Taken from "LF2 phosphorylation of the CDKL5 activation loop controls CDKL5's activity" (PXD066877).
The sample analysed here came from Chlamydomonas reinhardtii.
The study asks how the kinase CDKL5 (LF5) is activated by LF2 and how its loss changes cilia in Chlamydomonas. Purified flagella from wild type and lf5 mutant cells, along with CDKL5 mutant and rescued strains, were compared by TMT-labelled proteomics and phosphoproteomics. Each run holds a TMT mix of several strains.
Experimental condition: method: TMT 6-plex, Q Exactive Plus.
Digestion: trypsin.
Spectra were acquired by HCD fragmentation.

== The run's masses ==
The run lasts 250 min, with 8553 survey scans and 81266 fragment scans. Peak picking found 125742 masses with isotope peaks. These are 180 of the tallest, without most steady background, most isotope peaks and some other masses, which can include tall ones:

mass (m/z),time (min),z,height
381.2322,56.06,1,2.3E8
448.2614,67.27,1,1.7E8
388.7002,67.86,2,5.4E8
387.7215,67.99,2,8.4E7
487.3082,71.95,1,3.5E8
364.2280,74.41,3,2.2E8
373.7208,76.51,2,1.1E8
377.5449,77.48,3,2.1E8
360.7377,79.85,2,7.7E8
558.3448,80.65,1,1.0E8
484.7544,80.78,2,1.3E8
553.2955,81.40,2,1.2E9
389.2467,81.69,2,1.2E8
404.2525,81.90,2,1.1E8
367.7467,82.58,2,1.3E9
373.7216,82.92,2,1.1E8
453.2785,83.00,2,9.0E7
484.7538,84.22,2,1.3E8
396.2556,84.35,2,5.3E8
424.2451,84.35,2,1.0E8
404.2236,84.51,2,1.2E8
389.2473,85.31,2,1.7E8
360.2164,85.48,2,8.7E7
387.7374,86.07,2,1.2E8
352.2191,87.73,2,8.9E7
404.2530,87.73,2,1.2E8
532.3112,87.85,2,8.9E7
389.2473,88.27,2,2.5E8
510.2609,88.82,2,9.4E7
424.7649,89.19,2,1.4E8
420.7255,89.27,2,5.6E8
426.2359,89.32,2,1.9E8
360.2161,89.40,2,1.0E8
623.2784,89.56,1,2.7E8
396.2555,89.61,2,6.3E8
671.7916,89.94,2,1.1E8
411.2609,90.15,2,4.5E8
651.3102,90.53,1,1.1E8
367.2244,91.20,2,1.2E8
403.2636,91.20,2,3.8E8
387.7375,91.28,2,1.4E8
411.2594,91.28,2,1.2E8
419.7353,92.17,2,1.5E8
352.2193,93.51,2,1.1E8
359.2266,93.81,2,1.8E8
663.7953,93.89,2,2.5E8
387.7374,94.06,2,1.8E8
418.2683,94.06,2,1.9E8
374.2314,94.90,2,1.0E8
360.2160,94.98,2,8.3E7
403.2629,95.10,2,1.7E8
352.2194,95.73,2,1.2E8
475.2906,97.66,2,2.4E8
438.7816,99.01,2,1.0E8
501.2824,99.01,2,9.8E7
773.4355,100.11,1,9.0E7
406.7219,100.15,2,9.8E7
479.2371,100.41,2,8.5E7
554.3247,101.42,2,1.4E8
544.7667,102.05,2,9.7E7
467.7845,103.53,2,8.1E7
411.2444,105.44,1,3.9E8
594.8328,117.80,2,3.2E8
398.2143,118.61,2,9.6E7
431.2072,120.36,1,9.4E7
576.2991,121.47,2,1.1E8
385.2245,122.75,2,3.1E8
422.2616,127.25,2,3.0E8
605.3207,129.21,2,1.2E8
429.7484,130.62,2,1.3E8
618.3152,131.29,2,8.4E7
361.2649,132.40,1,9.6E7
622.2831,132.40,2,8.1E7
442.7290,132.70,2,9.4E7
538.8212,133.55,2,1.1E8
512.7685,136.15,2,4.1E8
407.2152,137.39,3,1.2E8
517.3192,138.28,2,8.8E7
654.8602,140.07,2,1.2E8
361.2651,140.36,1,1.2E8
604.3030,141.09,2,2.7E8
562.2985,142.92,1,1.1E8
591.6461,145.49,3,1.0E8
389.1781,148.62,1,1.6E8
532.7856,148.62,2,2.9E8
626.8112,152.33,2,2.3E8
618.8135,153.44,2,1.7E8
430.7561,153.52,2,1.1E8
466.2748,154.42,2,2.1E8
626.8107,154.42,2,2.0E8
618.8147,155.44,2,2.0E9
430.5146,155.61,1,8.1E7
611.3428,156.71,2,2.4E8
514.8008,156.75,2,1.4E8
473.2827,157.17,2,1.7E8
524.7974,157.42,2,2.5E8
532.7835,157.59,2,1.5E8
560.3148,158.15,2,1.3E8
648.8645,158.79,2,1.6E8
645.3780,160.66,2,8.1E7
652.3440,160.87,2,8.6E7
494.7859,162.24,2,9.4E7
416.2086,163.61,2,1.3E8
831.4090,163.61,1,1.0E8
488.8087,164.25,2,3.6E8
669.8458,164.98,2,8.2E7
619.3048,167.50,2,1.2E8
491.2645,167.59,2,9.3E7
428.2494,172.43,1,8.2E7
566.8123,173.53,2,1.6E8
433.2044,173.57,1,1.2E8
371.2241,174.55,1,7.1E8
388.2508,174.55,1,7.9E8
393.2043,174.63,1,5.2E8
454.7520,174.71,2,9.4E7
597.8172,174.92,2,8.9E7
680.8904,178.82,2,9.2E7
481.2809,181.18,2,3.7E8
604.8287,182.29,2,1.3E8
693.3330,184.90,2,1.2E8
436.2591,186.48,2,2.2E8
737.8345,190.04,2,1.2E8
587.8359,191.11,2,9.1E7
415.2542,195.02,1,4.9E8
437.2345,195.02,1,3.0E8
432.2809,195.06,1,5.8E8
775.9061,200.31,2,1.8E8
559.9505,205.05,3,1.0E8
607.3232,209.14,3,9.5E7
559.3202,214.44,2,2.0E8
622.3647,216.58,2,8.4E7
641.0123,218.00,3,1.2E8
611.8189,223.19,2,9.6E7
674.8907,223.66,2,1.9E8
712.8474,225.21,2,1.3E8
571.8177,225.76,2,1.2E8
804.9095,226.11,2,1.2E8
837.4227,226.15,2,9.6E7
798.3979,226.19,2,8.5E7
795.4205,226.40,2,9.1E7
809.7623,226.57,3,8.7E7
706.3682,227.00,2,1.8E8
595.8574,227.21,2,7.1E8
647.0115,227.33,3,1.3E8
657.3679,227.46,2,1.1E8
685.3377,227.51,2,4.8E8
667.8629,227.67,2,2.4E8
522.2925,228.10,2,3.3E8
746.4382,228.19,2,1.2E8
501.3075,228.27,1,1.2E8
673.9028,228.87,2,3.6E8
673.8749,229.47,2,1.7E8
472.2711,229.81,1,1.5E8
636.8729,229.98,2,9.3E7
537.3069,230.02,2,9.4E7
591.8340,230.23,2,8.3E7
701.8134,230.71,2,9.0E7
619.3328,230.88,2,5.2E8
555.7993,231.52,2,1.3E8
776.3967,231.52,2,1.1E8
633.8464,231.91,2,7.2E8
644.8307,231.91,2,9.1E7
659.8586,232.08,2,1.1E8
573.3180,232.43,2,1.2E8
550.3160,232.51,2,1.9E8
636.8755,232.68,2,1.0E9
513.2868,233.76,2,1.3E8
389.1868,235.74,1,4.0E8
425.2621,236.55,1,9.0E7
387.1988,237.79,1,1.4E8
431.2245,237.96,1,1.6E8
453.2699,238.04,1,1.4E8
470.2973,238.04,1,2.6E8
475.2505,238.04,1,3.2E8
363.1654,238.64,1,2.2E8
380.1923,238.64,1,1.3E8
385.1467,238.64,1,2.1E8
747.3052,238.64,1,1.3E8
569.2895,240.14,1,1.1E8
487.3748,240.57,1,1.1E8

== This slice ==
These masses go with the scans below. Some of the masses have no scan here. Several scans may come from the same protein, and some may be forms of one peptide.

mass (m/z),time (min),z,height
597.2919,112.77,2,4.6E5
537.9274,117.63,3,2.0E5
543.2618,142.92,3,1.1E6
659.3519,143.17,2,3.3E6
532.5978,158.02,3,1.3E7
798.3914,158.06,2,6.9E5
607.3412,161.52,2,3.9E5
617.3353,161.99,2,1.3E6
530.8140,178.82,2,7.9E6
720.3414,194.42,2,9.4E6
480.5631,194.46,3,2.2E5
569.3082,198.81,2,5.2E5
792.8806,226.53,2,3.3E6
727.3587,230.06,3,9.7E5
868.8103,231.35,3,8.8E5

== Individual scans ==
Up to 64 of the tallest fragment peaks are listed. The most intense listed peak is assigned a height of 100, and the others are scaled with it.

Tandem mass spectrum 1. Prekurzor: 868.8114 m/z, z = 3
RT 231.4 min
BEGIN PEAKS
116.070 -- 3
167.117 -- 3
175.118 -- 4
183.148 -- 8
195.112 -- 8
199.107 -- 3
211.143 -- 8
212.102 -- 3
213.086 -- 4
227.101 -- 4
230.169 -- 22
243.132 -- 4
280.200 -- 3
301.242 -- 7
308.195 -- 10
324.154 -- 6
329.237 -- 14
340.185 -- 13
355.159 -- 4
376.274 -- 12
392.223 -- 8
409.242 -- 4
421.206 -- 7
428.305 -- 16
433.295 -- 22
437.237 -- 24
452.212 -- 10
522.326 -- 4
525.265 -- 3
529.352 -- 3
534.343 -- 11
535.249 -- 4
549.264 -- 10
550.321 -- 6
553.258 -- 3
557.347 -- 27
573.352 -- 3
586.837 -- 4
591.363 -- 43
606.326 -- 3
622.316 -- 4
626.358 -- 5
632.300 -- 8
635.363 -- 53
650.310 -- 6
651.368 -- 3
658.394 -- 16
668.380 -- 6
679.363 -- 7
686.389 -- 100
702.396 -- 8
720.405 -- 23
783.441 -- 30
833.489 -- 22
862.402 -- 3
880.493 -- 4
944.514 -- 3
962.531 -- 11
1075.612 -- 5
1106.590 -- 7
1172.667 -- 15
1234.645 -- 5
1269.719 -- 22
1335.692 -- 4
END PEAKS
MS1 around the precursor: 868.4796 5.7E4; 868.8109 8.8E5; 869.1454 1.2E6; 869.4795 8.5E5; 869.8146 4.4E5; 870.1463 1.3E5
ID: (+229.16)-VVEEPPPEQTPPLELEGTGK(+229.16), probability 0.99
Source protein: Central apparatus associated protein C1a-18 (CHLRE_17g729850v5, Q45QX6)
Assigned peaks: 376.274 y1, 433.295 y2, 534.343 y3, 591.363 y4, 720.405 y5, 833.489 y6, 962.531 y7, 1075.612 y8, 1172.667 y9, 586.837 y9^2, 1269.719 y10, 635.363 y10^2, 329.237 b1, 428.305 b2, 557.347 b3, 686.389 b4, 783.441 b5, 880.493 b6, 1106.590 b8, 1234.645 b9, 1335.692 b10, 573.352 y4-18, 702.396 y5-18, 944.514 y7-18, 626.358 y10-18^2, 668.380 b4-18, 301.242 a1, 529.352 a3, 658.394 a4, 167.117 internal-PP-28, 183.148 internal-PL-28, 195.112 internal-PP, 199.107 internal-TP, 211.143 internal-PL, 227.101 internal-EP, 243.132 internal-LE, 308.195 internal-PPL, 324.154 internal-EPP, 340.185 internal-PLE, 355.159 internal-PEQ, 409.242 internal-TPPL, 421.206 internal-EPPP, 437.237 internal-PPLE, 452.212 internal-PPEQ, 549.264 internal-PPPEQ, 550.321 internal-PPLEL, 553.258 internal-PPEQT, 650.310 internal-PPPEQT, 679.363 internal-PPLELE, 230.169 whole tag

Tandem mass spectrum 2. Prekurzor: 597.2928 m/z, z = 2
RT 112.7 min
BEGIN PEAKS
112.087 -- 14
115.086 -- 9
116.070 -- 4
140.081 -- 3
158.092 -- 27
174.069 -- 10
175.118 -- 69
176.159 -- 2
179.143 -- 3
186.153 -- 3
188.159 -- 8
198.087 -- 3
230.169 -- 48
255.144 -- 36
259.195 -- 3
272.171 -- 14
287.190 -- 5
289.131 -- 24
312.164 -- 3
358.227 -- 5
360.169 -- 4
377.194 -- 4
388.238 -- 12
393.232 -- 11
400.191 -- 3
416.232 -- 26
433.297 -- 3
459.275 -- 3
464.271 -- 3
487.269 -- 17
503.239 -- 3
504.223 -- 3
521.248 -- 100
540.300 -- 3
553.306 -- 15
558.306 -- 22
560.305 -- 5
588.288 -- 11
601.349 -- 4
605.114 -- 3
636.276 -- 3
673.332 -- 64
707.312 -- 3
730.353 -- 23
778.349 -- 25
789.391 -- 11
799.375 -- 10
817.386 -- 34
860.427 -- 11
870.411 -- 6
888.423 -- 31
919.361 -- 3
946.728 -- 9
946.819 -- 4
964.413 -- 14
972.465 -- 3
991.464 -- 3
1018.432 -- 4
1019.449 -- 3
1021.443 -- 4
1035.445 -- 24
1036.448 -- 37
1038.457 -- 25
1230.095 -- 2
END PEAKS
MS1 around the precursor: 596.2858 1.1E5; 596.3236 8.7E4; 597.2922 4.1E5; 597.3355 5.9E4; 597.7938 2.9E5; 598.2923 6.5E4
ID: (+229.16)-GEAADGSAMR, probability 0.99
Source protein: PAS domain-containing protein (CHLRE_17g698903v5, A0A2K3CNT5)
Assigned peaks: 175.118 y1, 377.194 y3, 521.248 y5, 636.276 y6, 707.312 y7, 778.349 y8, 287.190 b1, 416.232 b2, 487.269 b3, 558.306 b4, 673.332 b5, 730.353 b6, 817.386 b7, 888.423 b8, 158.092 y1-17, 289.131 y2-17, 360.169 y3-17, 503.239 y5-18, 504.223 y5-17, 540.300 b4-18, 799.375 b7-18, 870.411 b8-18, 259.195 a1, 388.238 a2, 459.275 a3, 789.391 a7, 860.427 a8, 588.288 prec-18^2, 112.087 immonium R-17, 230.169 whole tag

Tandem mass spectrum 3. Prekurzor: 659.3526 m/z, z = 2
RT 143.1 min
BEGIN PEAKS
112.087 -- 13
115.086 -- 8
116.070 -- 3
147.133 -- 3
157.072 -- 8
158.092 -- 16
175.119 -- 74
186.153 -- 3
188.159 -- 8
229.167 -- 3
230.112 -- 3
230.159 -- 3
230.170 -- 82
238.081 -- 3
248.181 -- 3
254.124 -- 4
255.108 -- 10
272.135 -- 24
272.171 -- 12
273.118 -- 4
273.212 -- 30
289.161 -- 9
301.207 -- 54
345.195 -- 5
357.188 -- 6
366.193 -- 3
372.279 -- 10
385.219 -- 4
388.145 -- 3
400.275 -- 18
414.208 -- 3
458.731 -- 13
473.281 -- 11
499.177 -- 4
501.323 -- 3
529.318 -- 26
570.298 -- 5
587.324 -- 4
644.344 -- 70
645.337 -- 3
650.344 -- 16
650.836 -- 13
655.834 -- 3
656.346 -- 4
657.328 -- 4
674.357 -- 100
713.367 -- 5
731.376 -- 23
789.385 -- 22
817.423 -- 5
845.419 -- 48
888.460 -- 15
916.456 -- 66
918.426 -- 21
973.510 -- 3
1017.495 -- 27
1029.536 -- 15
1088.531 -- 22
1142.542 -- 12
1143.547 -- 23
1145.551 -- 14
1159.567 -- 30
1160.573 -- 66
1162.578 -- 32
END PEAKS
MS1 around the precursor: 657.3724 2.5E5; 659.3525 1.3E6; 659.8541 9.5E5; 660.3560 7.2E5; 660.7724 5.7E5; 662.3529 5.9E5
ID: (+229.16)-AVEDSNAINR, probability 0.99
Source protein: PAS domain-containing protein (CHLRE_17g698903v5, A0A2K3CNT5)
Assigned peaks: 175.119 y1, 289.161 y2, 473.281 y4, 587.324 y5, 674.357 y6, 789.385 y7, 918.426 y8, 1017.495 y9, 301.207 b1, 400.275 b2, 529.318 b3, 644.344 b4, 731.376 b5, 845.419 b6, 916.456 b7, 1029.536 b8, 158.092 y1-17, 272.135 y2-17, 385.219 y3-17, 570.298 y5-17, 656.346 y6-18, 657.328 y6-17, 713.367 b5-18, 273.212 a1, 372.279 a2, 501.323 a3, 817.423 a6, 888.460 a7, 650.344 prec-18^2, 650.836 prec-17^2, 255.108 internal-SNA-18, 273.118 internal-SNA, 388.145 internal-DSNA, 112.087 immonium R-17, 230.170 whole tag

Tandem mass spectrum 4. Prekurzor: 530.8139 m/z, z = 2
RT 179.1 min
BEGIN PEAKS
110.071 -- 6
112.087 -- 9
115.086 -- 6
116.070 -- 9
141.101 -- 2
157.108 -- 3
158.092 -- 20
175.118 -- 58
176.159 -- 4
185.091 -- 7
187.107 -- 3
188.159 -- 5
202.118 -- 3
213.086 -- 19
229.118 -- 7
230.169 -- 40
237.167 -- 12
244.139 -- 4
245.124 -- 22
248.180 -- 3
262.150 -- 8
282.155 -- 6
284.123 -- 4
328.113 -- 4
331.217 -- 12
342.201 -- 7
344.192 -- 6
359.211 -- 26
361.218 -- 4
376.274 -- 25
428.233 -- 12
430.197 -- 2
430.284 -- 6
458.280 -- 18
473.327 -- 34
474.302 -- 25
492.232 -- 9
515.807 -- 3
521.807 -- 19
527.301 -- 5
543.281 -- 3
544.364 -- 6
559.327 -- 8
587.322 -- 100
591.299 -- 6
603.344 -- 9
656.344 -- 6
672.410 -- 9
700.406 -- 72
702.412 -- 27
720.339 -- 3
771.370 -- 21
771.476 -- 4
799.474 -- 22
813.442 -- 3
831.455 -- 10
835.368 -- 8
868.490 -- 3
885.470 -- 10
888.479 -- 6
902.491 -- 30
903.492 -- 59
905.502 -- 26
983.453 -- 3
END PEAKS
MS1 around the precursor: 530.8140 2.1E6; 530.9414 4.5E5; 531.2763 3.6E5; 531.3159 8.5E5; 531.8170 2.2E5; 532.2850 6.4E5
ID: (+229.16)-EVEIVSR, probability 0.99
Source protein: PAS domain-containing protein (CHLRE_17g698903v5, A0A2K3CNT5)
Assigned peaks: 175.118 y1, 262.150 y2, 361.218 y3, 474.302 y4, 603.344 y5, 702.412 y6, 359.211 b1, 458.280 b2, 587.322 b3, 700.406 b4, 799.474 b5, 157.108 y1-18, 158.092 y1-17, 244.139 y2-18, 245.124 y2-17, 344.192 y3-17, 868.490 b6-18, 331.217 a1, 430.284 a2, 559.327 a3, 672.410 a4, 771.476 a5, 521.807 prec-18^2, 187.107 internal-VS, 229.118 internal-VE, 342.201 internal-VEI, 112.087 immonium R-17, 230.169 whole tag
Probable co-eluting peptide: (+229.16)-M(+15.99)DVEDPDAPK(+229.16), 3+, precursor 530.94. Ions: 376.274 y1, 473.327 y2, 492.232 b2, 544.364 y3, 591.299 b3, 720.339 b4, 835.368 b5

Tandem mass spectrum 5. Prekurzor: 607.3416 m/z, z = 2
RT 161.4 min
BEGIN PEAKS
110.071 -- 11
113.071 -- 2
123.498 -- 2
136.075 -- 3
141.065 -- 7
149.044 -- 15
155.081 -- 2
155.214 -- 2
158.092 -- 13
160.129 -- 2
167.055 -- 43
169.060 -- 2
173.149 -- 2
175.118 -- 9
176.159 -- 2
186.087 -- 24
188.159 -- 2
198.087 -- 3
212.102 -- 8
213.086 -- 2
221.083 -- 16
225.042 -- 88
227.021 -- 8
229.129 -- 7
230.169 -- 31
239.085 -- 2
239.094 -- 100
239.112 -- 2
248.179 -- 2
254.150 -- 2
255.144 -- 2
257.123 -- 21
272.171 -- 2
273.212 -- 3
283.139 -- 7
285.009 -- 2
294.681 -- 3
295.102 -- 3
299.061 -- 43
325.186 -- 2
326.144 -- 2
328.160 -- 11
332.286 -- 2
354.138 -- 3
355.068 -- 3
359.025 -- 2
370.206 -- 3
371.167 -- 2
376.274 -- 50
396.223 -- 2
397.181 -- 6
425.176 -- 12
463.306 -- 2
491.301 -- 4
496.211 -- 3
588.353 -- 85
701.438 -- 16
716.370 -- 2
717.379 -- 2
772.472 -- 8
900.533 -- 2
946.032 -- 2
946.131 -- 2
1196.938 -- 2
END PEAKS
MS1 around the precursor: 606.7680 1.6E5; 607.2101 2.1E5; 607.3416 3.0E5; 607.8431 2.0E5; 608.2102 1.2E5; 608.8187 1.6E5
ID: NAAGGAALPDK(+229.16), probability 0.99
Source protein: PAS domain-containing protein (CHLRE_17g698903v5, A0A2K3CNT5)
Assigned peaks: 376.274 y1, 491.301 y2, 588.353 y3, 701.438 y4, 772.472 y5, 900.533 y7, 186.087 b2, 257.123 b3, 371.167 b5, 169.060 b2-17, 239.112 b3-18, 354.138 b5-17, 425.176 b6-17, 496.211 b7-17, 158.092 a2, 229.129 a3, 230.169 whole tag

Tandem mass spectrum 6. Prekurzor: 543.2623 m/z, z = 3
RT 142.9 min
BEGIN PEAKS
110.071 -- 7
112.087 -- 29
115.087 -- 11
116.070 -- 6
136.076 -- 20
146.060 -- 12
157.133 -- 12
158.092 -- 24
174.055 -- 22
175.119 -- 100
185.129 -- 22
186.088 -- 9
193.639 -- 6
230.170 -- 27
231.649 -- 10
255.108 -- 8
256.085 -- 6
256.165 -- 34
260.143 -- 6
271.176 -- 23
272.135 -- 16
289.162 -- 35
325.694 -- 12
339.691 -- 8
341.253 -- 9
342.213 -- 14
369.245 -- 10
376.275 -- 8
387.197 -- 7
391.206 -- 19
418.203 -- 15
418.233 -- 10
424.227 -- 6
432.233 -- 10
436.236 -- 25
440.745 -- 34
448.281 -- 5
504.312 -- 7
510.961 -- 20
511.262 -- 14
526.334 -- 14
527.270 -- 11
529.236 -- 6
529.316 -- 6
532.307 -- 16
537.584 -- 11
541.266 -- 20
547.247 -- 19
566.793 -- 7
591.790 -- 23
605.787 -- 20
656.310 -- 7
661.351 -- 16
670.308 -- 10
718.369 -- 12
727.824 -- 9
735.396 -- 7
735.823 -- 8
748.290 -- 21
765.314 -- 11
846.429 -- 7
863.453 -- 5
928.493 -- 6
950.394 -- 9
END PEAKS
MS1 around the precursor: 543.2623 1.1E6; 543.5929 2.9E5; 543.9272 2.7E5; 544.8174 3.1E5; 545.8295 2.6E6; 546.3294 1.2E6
ID: (+229.16)-RYEGQW(+31.99)EENR, probability 0.90
Source protein: Central apparatus associated protein C1a-18 (CHLRE_17g729850v5, Q45QX6)
Assigned peaks: 175.119 y1, 289.162 y2, 418.203 y3, 547.247 y4, 765.314 y5, 950.394 y7, 193.639 b1^2, 339.691 b3^2, 735.396 b4, 863.453 b5, 432.233 b5^2, 541.266 b6^2, 605.787 b7^2, 670.308 b8^2, 158.092 y1-17, 272.135 y2-17, 529.236 y4-18, 748.290 y5-17, 532.307 b2-17, 661.351 b3-17, 718.369 b4-17, 846.429 b5-17, 537.584 prec-17^3, 186.088 internal-GQ, 112.087 immonium R-17, 136.076 immonium Y, 230.170 whole tag

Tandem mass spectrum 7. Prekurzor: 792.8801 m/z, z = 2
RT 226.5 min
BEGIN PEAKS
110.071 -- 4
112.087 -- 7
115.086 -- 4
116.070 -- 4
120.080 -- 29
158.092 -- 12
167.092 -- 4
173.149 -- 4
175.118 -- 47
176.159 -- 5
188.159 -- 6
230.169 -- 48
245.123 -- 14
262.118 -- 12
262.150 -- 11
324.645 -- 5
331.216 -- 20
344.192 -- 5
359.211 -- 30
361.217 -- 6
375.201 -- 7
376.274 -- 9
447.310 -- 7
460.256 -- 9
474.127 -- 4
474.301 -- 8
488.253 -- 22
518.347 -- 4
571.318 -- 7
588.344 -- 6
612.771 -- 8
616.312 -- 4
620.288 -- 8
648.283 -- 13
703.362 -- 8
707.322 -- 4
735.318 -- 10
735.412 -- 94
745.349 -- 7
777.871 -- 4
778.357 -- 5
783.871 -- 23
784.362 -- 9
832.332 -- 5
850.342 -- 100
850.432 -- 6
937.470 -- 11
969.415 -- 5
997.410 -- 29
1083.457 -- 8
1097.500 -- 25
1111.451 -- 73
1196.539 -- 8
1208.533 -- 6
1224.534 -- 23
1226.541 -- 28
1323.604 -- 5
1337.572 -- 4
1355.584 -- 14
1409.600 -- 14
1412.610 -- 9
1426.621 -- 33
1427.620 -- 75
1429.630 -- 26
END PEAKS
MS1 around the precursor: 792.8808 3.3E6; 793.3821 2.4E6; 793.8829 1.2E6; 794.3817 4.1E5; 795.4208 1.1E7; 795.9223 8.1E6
ID: (+229.16)-EEC(+57.02)SDFNLVSR, probability 0.99
Source protein: Uncharacterized protein (CHLRE_02g075900v5, A8IA26)
Assigned peaks: 175.118 y1, 262.150 y2, 361.217 y3, 474.301 y4, 588.344 y5, 735.412 y6, 850.432 y7, 937.470 y8, 1097.500 y9, 1226.541 y10, 359.211 b1, 488.253 b2, 648.283 b3, 735.318 b4, 850.342 b5, 997.410 b6, 1111.451 b7, 1224.534 b8, 1323.604 b9, 158.092 y1-17, 245.123 y2-17, 344.192 y3-17, 571.318 y5-17, 1208.533 y10-18, 832.332 b5-18, 331.216 a1, 460.256 a2, 620.288 a3, 707.322 a4, 969.415 a6, 1083.457 a7, 1196.539 a8, 783.871 prec-18^2, 784.362 prec-17^2, 262.118 internal-FN, 375.201 internal-FNL, 112.087 immonium R-17, 120.080 immonium F, 230.169 whole tag

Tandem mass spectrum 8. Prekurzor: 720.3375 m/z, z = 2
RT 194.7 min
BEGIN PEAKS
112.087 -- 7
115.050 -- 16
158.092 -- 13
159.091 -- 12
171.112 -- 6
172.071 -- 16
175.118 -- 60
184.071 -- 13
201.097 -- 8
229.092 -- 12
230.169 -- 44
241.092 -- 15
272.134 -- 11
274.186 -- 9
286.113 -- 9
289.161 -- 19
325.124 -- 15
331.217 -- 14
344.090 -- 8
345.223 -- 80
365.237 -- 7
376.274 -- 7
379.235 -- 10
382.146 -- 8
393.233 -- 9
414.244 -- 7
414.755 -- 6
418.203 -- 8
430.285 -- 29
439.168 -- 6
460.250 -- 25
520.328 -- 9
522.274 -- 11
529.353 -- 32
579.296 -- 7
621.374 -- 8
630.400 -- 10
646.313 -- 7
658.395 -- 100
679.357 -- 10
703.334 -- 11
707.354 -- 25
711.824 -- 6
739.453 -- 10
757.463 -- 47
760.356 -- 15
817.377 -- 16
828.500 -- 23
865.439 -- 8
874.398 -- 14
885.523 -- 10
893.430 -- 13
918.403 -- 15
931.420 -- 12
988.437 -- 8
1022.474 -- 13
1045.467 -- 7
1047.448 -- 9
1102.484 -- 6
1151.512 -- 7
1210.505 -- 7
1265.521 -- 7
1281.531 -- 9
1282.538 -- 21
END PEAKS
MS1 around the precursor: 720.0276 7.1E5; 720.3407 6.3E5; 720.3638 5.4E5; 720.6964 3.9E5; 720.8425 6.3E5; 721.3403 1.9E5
Relative to scan 6, this peptide measures about 188.10 Da lighter. Shared peaks include scan 6's y1, y2 and y3.
ID: (+229.16)-YEGQWEENR, probability 0.90
Source protein: Central apparatus associated protein C1a-18 (CHLRE_17g729850v5, Q45QX6)
Assigned peaks: 175.118 y1, 289.161 y2, 418.203 y3, 918.403 y7, 1047.448 y8, 393.233 b1, 522.274 b2, 579.296 b3, 707.354 b4, 893.430 b5, 1022.474 b6, 1151.512 b7, 158.092 y1-17, 272.134 y2-17, 365.237 a1, 679.357 a4, 865.439 a5, 711.824 prec-17^2, 112.087 immonium R-17, 159.091 immonium W, 230.169 whole tag

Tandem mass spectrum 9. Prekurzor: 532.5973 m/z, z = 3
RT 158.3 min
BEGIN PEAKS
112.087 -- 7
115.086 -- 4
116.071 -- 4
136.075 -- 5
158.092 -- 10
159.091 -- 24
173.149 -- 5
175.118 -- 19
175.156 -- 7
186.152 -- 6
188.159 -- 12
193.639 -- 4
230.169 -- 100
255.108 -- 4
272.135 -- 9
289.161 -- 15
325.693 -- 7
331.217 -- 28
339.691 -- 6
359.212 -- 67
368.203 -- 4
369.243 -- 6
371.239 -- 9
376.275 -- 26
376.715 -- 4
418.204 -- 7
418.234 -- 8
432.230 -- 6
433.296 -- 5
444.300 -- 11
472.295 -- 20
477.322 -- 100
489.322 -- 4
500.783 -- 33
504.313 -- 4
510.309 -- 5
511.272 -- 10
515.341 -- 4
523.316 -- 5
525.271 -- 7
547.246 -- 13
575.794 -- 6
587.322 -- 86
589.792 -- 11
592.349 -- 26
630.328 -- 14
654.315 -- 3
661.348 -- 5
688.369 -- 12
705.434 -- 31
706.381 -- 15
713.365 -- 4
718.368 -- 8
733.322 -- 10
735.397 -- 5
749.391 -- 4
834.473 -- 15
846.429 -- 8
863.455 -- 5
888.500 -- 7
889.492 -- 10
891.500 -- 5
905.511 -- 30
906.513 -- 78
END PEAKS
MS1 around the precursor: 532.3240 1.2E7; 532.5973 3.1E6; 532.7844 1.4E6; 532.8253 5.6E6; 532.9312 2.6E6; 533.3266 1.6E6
Relative to scan 6, the neutral mass is about 31.99 Da lighter. The peaks in common include that scan's b3^2, b4, b5, b5^2, y1, y2, y3 and y4. Shifted by that mass, divided by the ion's charge: scan 6's b6^2 to 525.271, b7^2 to 589.792, b8^2 to 654.315, y5 to 733.322.
ID: (+229.16)-RYEGQWEENR, probability 0.99
Source protein: Central apparatus associated protein C1a-18 (CHLRE_17g729850v5, Q45QX6)
Assigned peaks: 175.118 y1, 289.161 y2, 418.204 y3, 547.246 y4, 733.322 y5, 193.639 b1^2, 339.691 b3^2, 735.397 b4, 368.203 b4^2, 863.455 b5, 432.230 b5^2, 525.271 b6^2, 589.792 b7^2, 654.315 b8^2, 158.092 y1-17, 272.135 y2-17, 661.348 b3-17, 718.368 b4-17, 846.429 b5-17, 112.087 immonium R-17, 136.075 immonium Y, 159.091 immonium W, 230.169 whole tag

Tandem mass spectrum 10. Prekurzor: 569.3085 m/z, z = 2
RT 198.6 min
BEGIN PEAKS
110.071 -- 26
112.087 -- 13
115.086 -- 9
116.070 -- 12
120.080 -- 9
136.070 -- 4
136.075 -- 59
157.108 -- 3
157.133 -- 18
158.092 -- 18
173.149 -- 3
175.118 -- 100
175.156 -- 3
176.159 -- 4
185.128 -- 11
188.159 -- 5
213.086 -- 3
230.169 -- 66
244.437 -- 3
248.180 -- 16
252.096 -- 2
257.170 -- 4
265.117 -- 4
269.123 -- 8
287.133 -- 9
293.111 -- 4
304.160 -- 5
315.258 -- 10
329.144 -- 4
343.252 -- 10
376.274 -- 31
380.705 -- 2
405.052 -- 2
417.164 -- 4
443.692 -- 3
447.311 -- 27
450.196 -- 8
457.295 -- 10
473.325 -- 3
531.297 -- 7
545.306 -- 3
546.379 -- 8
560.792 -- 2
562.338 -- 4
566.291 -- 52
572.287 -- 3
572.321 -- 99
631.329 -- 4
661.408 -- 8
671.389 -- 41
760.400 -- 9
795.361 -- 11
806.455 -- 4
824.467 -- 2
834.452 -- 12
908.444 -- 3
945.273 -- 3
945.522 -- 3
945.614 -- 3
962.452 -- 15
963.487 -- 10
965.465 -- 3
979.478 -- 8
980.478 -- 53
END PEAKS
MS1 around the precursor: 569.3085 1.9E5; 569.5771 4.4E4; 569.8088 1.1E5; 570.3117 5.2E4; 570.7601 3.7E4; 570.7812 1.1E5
ID: (+229.16)-LNDVYER, probability 0.99
Source protein: ABC transporter domain-containing protein (CHLRE_01g023787v5, A0A2K3E6A7)
Assigned peaks: 175.118 y1, 304.160 y2, 566.291 y4, 795.361 y6, 343.252 b1, 457.295 b2, 572.321 b3, 671.389 b4, 834.452 b5, 963.487 b6, 157.108 y1-18, 158.092 y1-17, 287.133 y2-17, 450.196 y3-17, 315.258 a1, 806.455 a5, 560.792 prec-17^2, 265.117 internal-YE-28, 293.111 internal-YE, 329.144 internal-NDV, 112.087 immonium R-17, 136.075 immonium Y, 230.169 whole tag

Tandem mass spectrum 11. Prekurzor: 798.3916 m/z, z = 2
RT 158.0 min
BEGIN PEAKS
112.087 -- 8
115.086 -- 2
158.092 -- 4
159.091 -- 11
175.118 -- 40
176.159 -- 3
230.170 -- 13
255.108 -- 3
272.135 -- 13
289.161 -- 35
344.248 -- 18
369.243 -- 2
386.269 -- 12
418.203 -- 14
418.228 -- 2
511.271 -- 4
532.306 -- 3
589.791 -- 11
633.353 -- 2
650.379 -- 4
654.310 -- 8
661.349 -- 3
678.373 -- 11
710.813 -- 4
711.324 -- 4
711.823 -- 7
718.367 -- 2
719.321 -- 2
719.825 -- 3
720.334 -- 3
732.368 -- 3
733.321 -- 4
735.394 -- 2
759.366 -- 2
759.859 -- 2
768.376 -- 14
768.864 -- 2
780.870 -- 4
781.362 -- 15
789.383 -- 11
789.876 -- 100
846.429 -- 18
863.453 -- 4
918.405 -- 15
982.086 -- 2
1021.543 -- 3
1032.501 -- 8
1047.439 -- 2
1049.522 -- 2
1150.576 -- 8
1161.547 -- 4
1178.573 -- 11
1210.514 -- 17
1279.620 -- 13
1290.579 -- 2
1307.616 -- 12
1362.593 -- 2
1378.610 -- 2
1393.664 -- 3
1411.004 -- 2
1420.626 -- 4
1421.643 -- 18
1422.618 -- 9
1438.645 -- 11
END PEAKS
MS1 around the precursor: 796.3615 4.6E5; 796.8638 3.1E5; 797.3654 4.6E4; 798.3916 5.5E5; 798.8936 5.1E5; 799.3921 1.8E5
Same neutral mass as scan 9, in a different charge state and at about the same time. Shared peaks include that scan's b4, b5, b7^2, b8^2, y1, y2, y3 and y5.
ID: (+229.16)-RYEGQWEENR, probability 0.99
Source protein: Central apparatus associated protein C1a-18 (CHLRE_17g729850v5, Q45QX6)
Assigned peaks: 175.118 y1, 289.161 y2, 418.203 y3, 733.321 y5, 918.405 y7, 1047.439 y8, 1210.514 y9, 386.269 b1, 678.373 b3, 735.394 b4, 863.453 b5, 1049.522 b6, 1178.573 b7, 589.791 b7^2, 1307.616 b8, 654.310 b8^2, 1421.643 b9, 711.324 b9^2, 158.092 y1-17, 272.135 y2-17, 532.306 b2-17, 661.349 b3-17, 718.367 b4-17, 846.429 b5-17, 1032.501 b6-17, 1161.547 b7-17, 1290.579 b8-17, 650.379 a3, 1021.543 a6, 1150.576 a7, 1279.620 a8, 1393.664 a9, 789.383 prec-18^2, 789.876 prec-17^2, 112.087 immonium R-17, 159.091 immonium W, 230.170 whole tag

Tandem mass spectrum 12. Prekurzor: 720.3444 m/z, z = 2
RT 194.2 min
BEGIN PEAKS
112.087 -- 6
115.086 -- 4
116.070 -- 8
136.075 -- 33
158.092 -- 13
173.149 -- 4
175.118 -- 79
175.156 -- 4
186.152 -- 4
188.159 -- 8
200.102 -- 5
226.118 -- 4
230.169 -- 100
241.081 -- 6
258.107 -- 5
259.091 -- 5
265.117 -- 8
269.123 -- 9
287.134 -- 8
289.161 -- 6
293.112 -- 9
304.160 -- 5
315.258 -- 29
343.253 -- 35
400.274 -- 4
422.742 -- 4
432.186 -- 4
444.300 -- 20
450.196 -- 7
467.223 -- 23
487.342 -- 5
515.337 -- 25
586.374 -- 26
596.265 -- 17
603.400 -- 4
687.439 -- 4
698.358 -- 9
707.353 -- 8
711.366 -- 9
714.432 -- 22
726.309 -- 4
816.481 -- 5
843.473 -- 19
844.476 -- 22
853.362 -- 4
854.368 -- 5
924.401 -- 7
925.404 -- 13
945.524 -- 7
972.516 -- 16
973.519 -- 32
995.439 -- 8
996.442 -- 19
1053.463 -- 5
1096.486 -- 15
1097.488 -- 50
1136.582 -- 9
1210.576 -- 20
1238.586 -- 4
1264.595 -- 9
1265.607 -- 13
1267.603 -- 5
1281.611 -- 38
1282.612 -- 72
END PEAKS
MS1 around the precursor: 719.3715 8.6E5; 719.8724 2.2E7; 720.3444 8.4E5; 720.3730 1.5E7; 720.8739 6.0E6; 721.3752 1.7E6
Same precursor as scan 8. The peaks in common include that scan's b4, y1 and y2.
ID: (+229.16)-YEGQWEENR, probability 0.85
Source protein: Central apparatus associated protein C1a-18 (CHLRE_17g729850v5, Q45QX6)
Assigned peaks: 175.118 y1, 289.161 y2, 707.353 b4, 158.092 y1-17, 265.117 y4-18^2, 112.087 immonium R-17, 136.075 immonium Y, 230.169 whole tag
Probable co-eluting peptide: (+229.16)-LTAAQEEYER, 2+, precursor 719.87. Ions: 304.160 y2, 444.300 b2, 467.223 y3, 515.337 b3, 586.374 b4, 596.265 y4, 714.432 b5, 843.473 b6, 924.401 y7, 972.516 b7, 995.439 y8, 1096.486 y9

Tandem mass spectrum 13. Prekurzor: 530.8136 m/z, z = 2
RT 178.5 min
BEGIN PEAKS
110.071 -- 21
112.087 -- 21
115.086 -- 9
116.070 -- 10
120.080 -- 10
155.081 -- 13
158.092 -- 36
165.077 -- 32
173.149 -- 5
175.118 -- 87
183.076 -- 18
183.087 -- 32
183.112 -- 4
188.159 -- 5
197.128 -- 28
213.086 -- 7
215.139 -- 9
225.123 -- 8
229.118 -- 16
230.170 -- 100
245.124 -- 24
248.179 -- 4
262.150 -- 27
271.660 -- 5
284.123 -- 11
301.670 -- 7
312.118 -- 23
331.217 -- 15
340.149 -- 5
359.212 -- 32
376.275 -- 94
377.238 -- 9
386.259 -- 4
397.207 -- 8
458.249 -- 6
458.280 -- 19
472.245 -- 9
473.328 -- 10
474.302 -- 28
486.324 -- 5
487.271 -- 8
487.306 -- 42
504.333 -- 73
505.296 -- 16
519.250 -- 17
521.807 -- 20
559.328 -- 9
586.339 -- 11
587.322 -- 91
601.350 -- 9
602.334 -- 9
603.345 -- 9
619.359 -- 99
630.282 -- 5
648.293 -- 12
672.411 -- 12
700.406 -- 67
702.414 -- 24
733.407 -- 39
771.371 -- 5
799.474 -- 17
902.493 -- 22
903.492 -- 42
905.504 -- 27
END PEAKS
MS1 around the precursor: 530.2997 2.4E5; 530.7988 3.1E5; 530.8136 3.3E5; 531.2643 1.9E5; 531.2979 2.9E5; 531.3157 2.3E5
Same precursor as scan 4. Recurring here: scan 4's b3, b4, b5, y1, y2, y4, y5 and y6.
ID: (+229.16)-EVEIVSR, probability 0.99
Source protein: PAS domain-containing protein (CHLRE_17g698903v5, A0A2K3CNT5)
Assigned peaks: 175.118 y1, 262.150 y2, 474.302 y4, 603.345 y5, 702.414 y6, 359.212 b1, 458.280 b2, 587.322 b3, 700.406 b4, 799.474 b5, 158.092 y1-17, 245.124 y2-17, 331.217 a1, 559.328 a3, 672.411 a4, 521.807 prec-18^2, 112.087 immonium R-17, 230.170 whole tag

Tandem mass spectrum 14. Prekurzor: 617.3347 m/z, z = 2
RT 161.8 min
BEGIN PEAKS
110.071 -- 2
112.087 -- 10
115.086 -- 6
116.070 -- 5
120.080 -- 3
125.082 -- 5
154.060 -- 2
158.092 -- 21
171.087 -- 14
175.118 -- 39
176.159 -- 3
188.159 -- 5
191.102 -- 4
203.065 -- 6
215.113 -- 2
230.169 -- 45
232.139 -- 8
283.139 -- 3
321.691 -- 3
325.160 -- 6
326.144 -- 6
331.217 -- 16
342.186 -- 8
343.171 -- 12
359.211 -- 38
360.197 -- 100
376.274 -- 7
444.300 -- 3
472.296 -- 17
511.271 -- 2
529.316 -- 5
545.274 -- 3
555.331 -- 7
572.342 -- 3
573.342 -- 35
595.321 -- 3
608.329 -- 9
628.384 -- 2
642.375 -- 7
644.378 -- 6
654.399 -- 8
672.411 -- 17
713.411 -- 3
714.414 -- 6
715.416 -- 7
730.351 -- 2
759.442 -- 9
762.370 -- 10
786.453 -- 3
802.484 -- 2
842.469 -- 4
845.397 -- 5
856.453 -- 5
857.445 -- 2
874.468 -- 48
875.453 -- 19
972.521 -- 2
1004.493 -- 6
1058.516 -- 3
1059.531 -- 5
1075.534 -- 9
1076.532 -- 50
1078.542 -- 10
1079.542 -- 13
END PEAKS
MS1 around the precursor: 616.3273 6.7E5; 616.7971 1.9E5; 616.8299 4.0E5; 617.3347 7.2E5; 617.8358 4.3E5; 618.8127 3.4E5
ID: (+229.16)-ELTVSDQGR, probability 0.99
Source protein: ABC transporter domain-containing protein (CHLRE_01g023787v5, A0A2K3E6A7)
Assigned peaks: 175.118 y1, 232.139 y2, 360.197 y3, 762.370 y7, 875.453 y8, 359.211 b1, 472.296 b2, 573.342 b3, 672.411 b4, 759.442 b5, 874.468 b6, 158.092 y1-17, 215.113 y2-17, 342.186 y3-18, 343.171 y3-17, 857.445 y8-18, 555.331 b3-18, 654.399 b4-18, 856.453 b6-18, 331.217 a1, 444.300 a2, 608.329 prec-18^2, 203.065 internal-SD, 112.087 immonium R-17, 230.169 whole tag

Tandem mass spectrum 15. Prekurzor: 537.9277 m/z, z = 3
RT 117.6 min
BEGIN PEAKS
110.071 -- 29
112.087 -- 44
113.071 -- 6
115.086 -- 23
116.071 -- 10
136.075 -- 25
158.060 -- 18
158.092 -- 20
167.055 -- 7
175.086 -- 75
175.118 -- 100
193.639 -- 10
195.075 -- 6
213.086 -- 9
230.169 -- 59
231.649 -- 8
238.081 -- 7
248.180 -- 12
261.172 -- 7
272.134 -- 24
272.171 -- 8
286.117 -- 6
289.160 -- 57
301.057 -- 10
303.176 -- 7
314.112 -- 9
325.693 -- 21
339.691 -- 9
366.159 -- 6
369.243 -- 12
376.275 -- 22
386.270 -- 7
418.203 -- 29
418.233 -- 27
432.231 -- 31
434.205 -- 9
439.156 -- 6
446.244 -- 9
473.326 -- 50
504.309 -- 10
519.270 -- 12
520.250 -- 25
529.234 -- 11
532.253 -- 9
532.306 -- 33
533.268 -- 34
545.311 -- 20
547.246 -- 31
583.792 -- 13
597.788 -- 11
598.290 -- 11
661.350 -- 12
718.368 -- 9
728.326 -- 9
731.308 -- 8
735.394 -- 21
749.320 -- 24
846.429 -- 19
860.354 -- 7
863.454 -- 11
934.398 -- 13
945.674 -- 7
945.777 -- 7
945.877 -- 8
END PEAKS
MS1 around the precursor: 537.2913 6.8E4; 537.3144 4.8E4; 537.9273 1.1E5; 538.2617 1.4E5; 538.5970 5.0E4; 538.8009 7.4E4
Relative to scan 9, this peptide measures about 15.99 Da heavier. Recurring here: scan 9's b3^2, b4, b5, b5^2, y1, y2, y3 and y4. Shifted by that mass, divided by the ion's charge: that scan's b6^2 to 533.268, b7^2 to 597.788, y5 to 749.320.
ID: (+229.16)-RYEGQW(+15.99)EENR, probability 0.90
Source protein: Central apparatus associated protein C1a-18 (CHLRE_17g729850v5, Q45QX6)
Assigned peaks: 175.118 y1, 289.160 y2, 418.203 y3, 547.246 y4, 749.320 y5, 934.398 y7, 386.270 b1, 193.639 b1^2, 339.691 b3^2, 735.394 b4, 863.454 b5, 432.231 b5^2, 533.268 b6^2, 597.788 b7^2, 158.092 y1-17, 272.134 y2-17, 529.234 y4-18, 731.308 y5-18, 366.159 y5-18^2, 860.354 y6-17, 532.306 b2-17, 661.350 b3-17, 718.368 b4-17, 846.429 b5-17, 532.253 prec-17^3, 112.087 immonium R-17, 136.075 immonium Y, 230.169 whole tag, 598.290 b7^2+i

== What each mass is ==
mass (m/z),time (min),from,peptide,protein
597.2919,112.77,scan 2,(+229.16)-GEAADGSAMR,PAS domain-containing protein (A0A2K3CNT5)
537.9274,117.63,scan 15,(+229.16)-RYEGQW(+15.99)EENR,Central apparatus associated protein C1a-18 (Q45QX6)
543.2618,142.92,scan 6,(+229.16)-RYEGQW(+31.99)EENR,Central apparatus associated protein C1a-18 (Q45QX6)
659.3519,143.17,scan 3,(+229.16)-AVEDSNAINR,PAS domain-containing protein (A0A2K3CNT5)
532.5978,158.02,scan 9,(+229.16)-RYEGQWEENR,Central apparatus associated protein C1a-18 (Q45QX6)
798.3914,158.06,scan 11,(+229.16)-RYEGQWEENR,Central apparatus associated protein C1a-18 (Q45QX6)
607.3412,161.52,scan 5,NAAGGAALPDK(+229.16),PAS domain-containing protein (A0A2K3CNT5)
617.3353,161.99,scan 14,(+229.16)-ELTVSDQGR,ABC transporter domain-containing protein (A0A2K3E6A7)
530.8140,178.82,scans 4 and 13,(+229.16)-EVEIVSR,PAS domain-containing protein (A0A2K3CNT5)
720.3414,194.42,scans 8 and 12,(+229.16)-YEGQWEENR,Central apparatus associated protein C1a-18 (Q45QX6)
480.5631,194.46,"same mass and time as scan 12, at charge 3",(+229.16)-YEGQWEENR,Central apparatus associated protein C1a-18 (Q45QX6)
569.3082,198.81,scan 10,(+229.16)-LNDVYER,ABC transporter domain-containing protein (A0A2K3E6A7)
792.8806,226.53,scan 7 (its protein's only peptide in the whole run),(+229.16)-EEC(+57.02)SDFNLVSR,Uncharacterized protein (A8IA26) (rests on one peptide)
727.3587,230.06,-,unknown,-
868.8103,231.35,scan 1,(+229.16)-VVEEPPPEQTPPLELEGTGK(+229.16),Central apparatus associated protein C1a-18 (Q45QX6)

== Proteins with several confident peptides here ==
- Scans 1, 6, 8, 9, 11, 12 and 15: 3 peptides of Central apparatus associated protein C1a-18 (CHLRE_17g729850v5, Q45QX6). These scans cover residues 5-24 and 133-142 of its 173 residues.
- Scans 2, 3, 4, 5 and 13: 4 peptides of PAS domain-containing protein (CHLRE_17g698903v5, A0A2K3CNT5). These scans cover residues 391-397, 1150-1159, 2261-2271 and 2897-2906 of its 3486 residues.
- Scans 10 and 14: 2 peptides of ABC transporter domain-containing protein (CHLRE_01g023787v5, A0A2K3E6A7). These scans cover residues 71-79 and 200-206 of its 412 residues.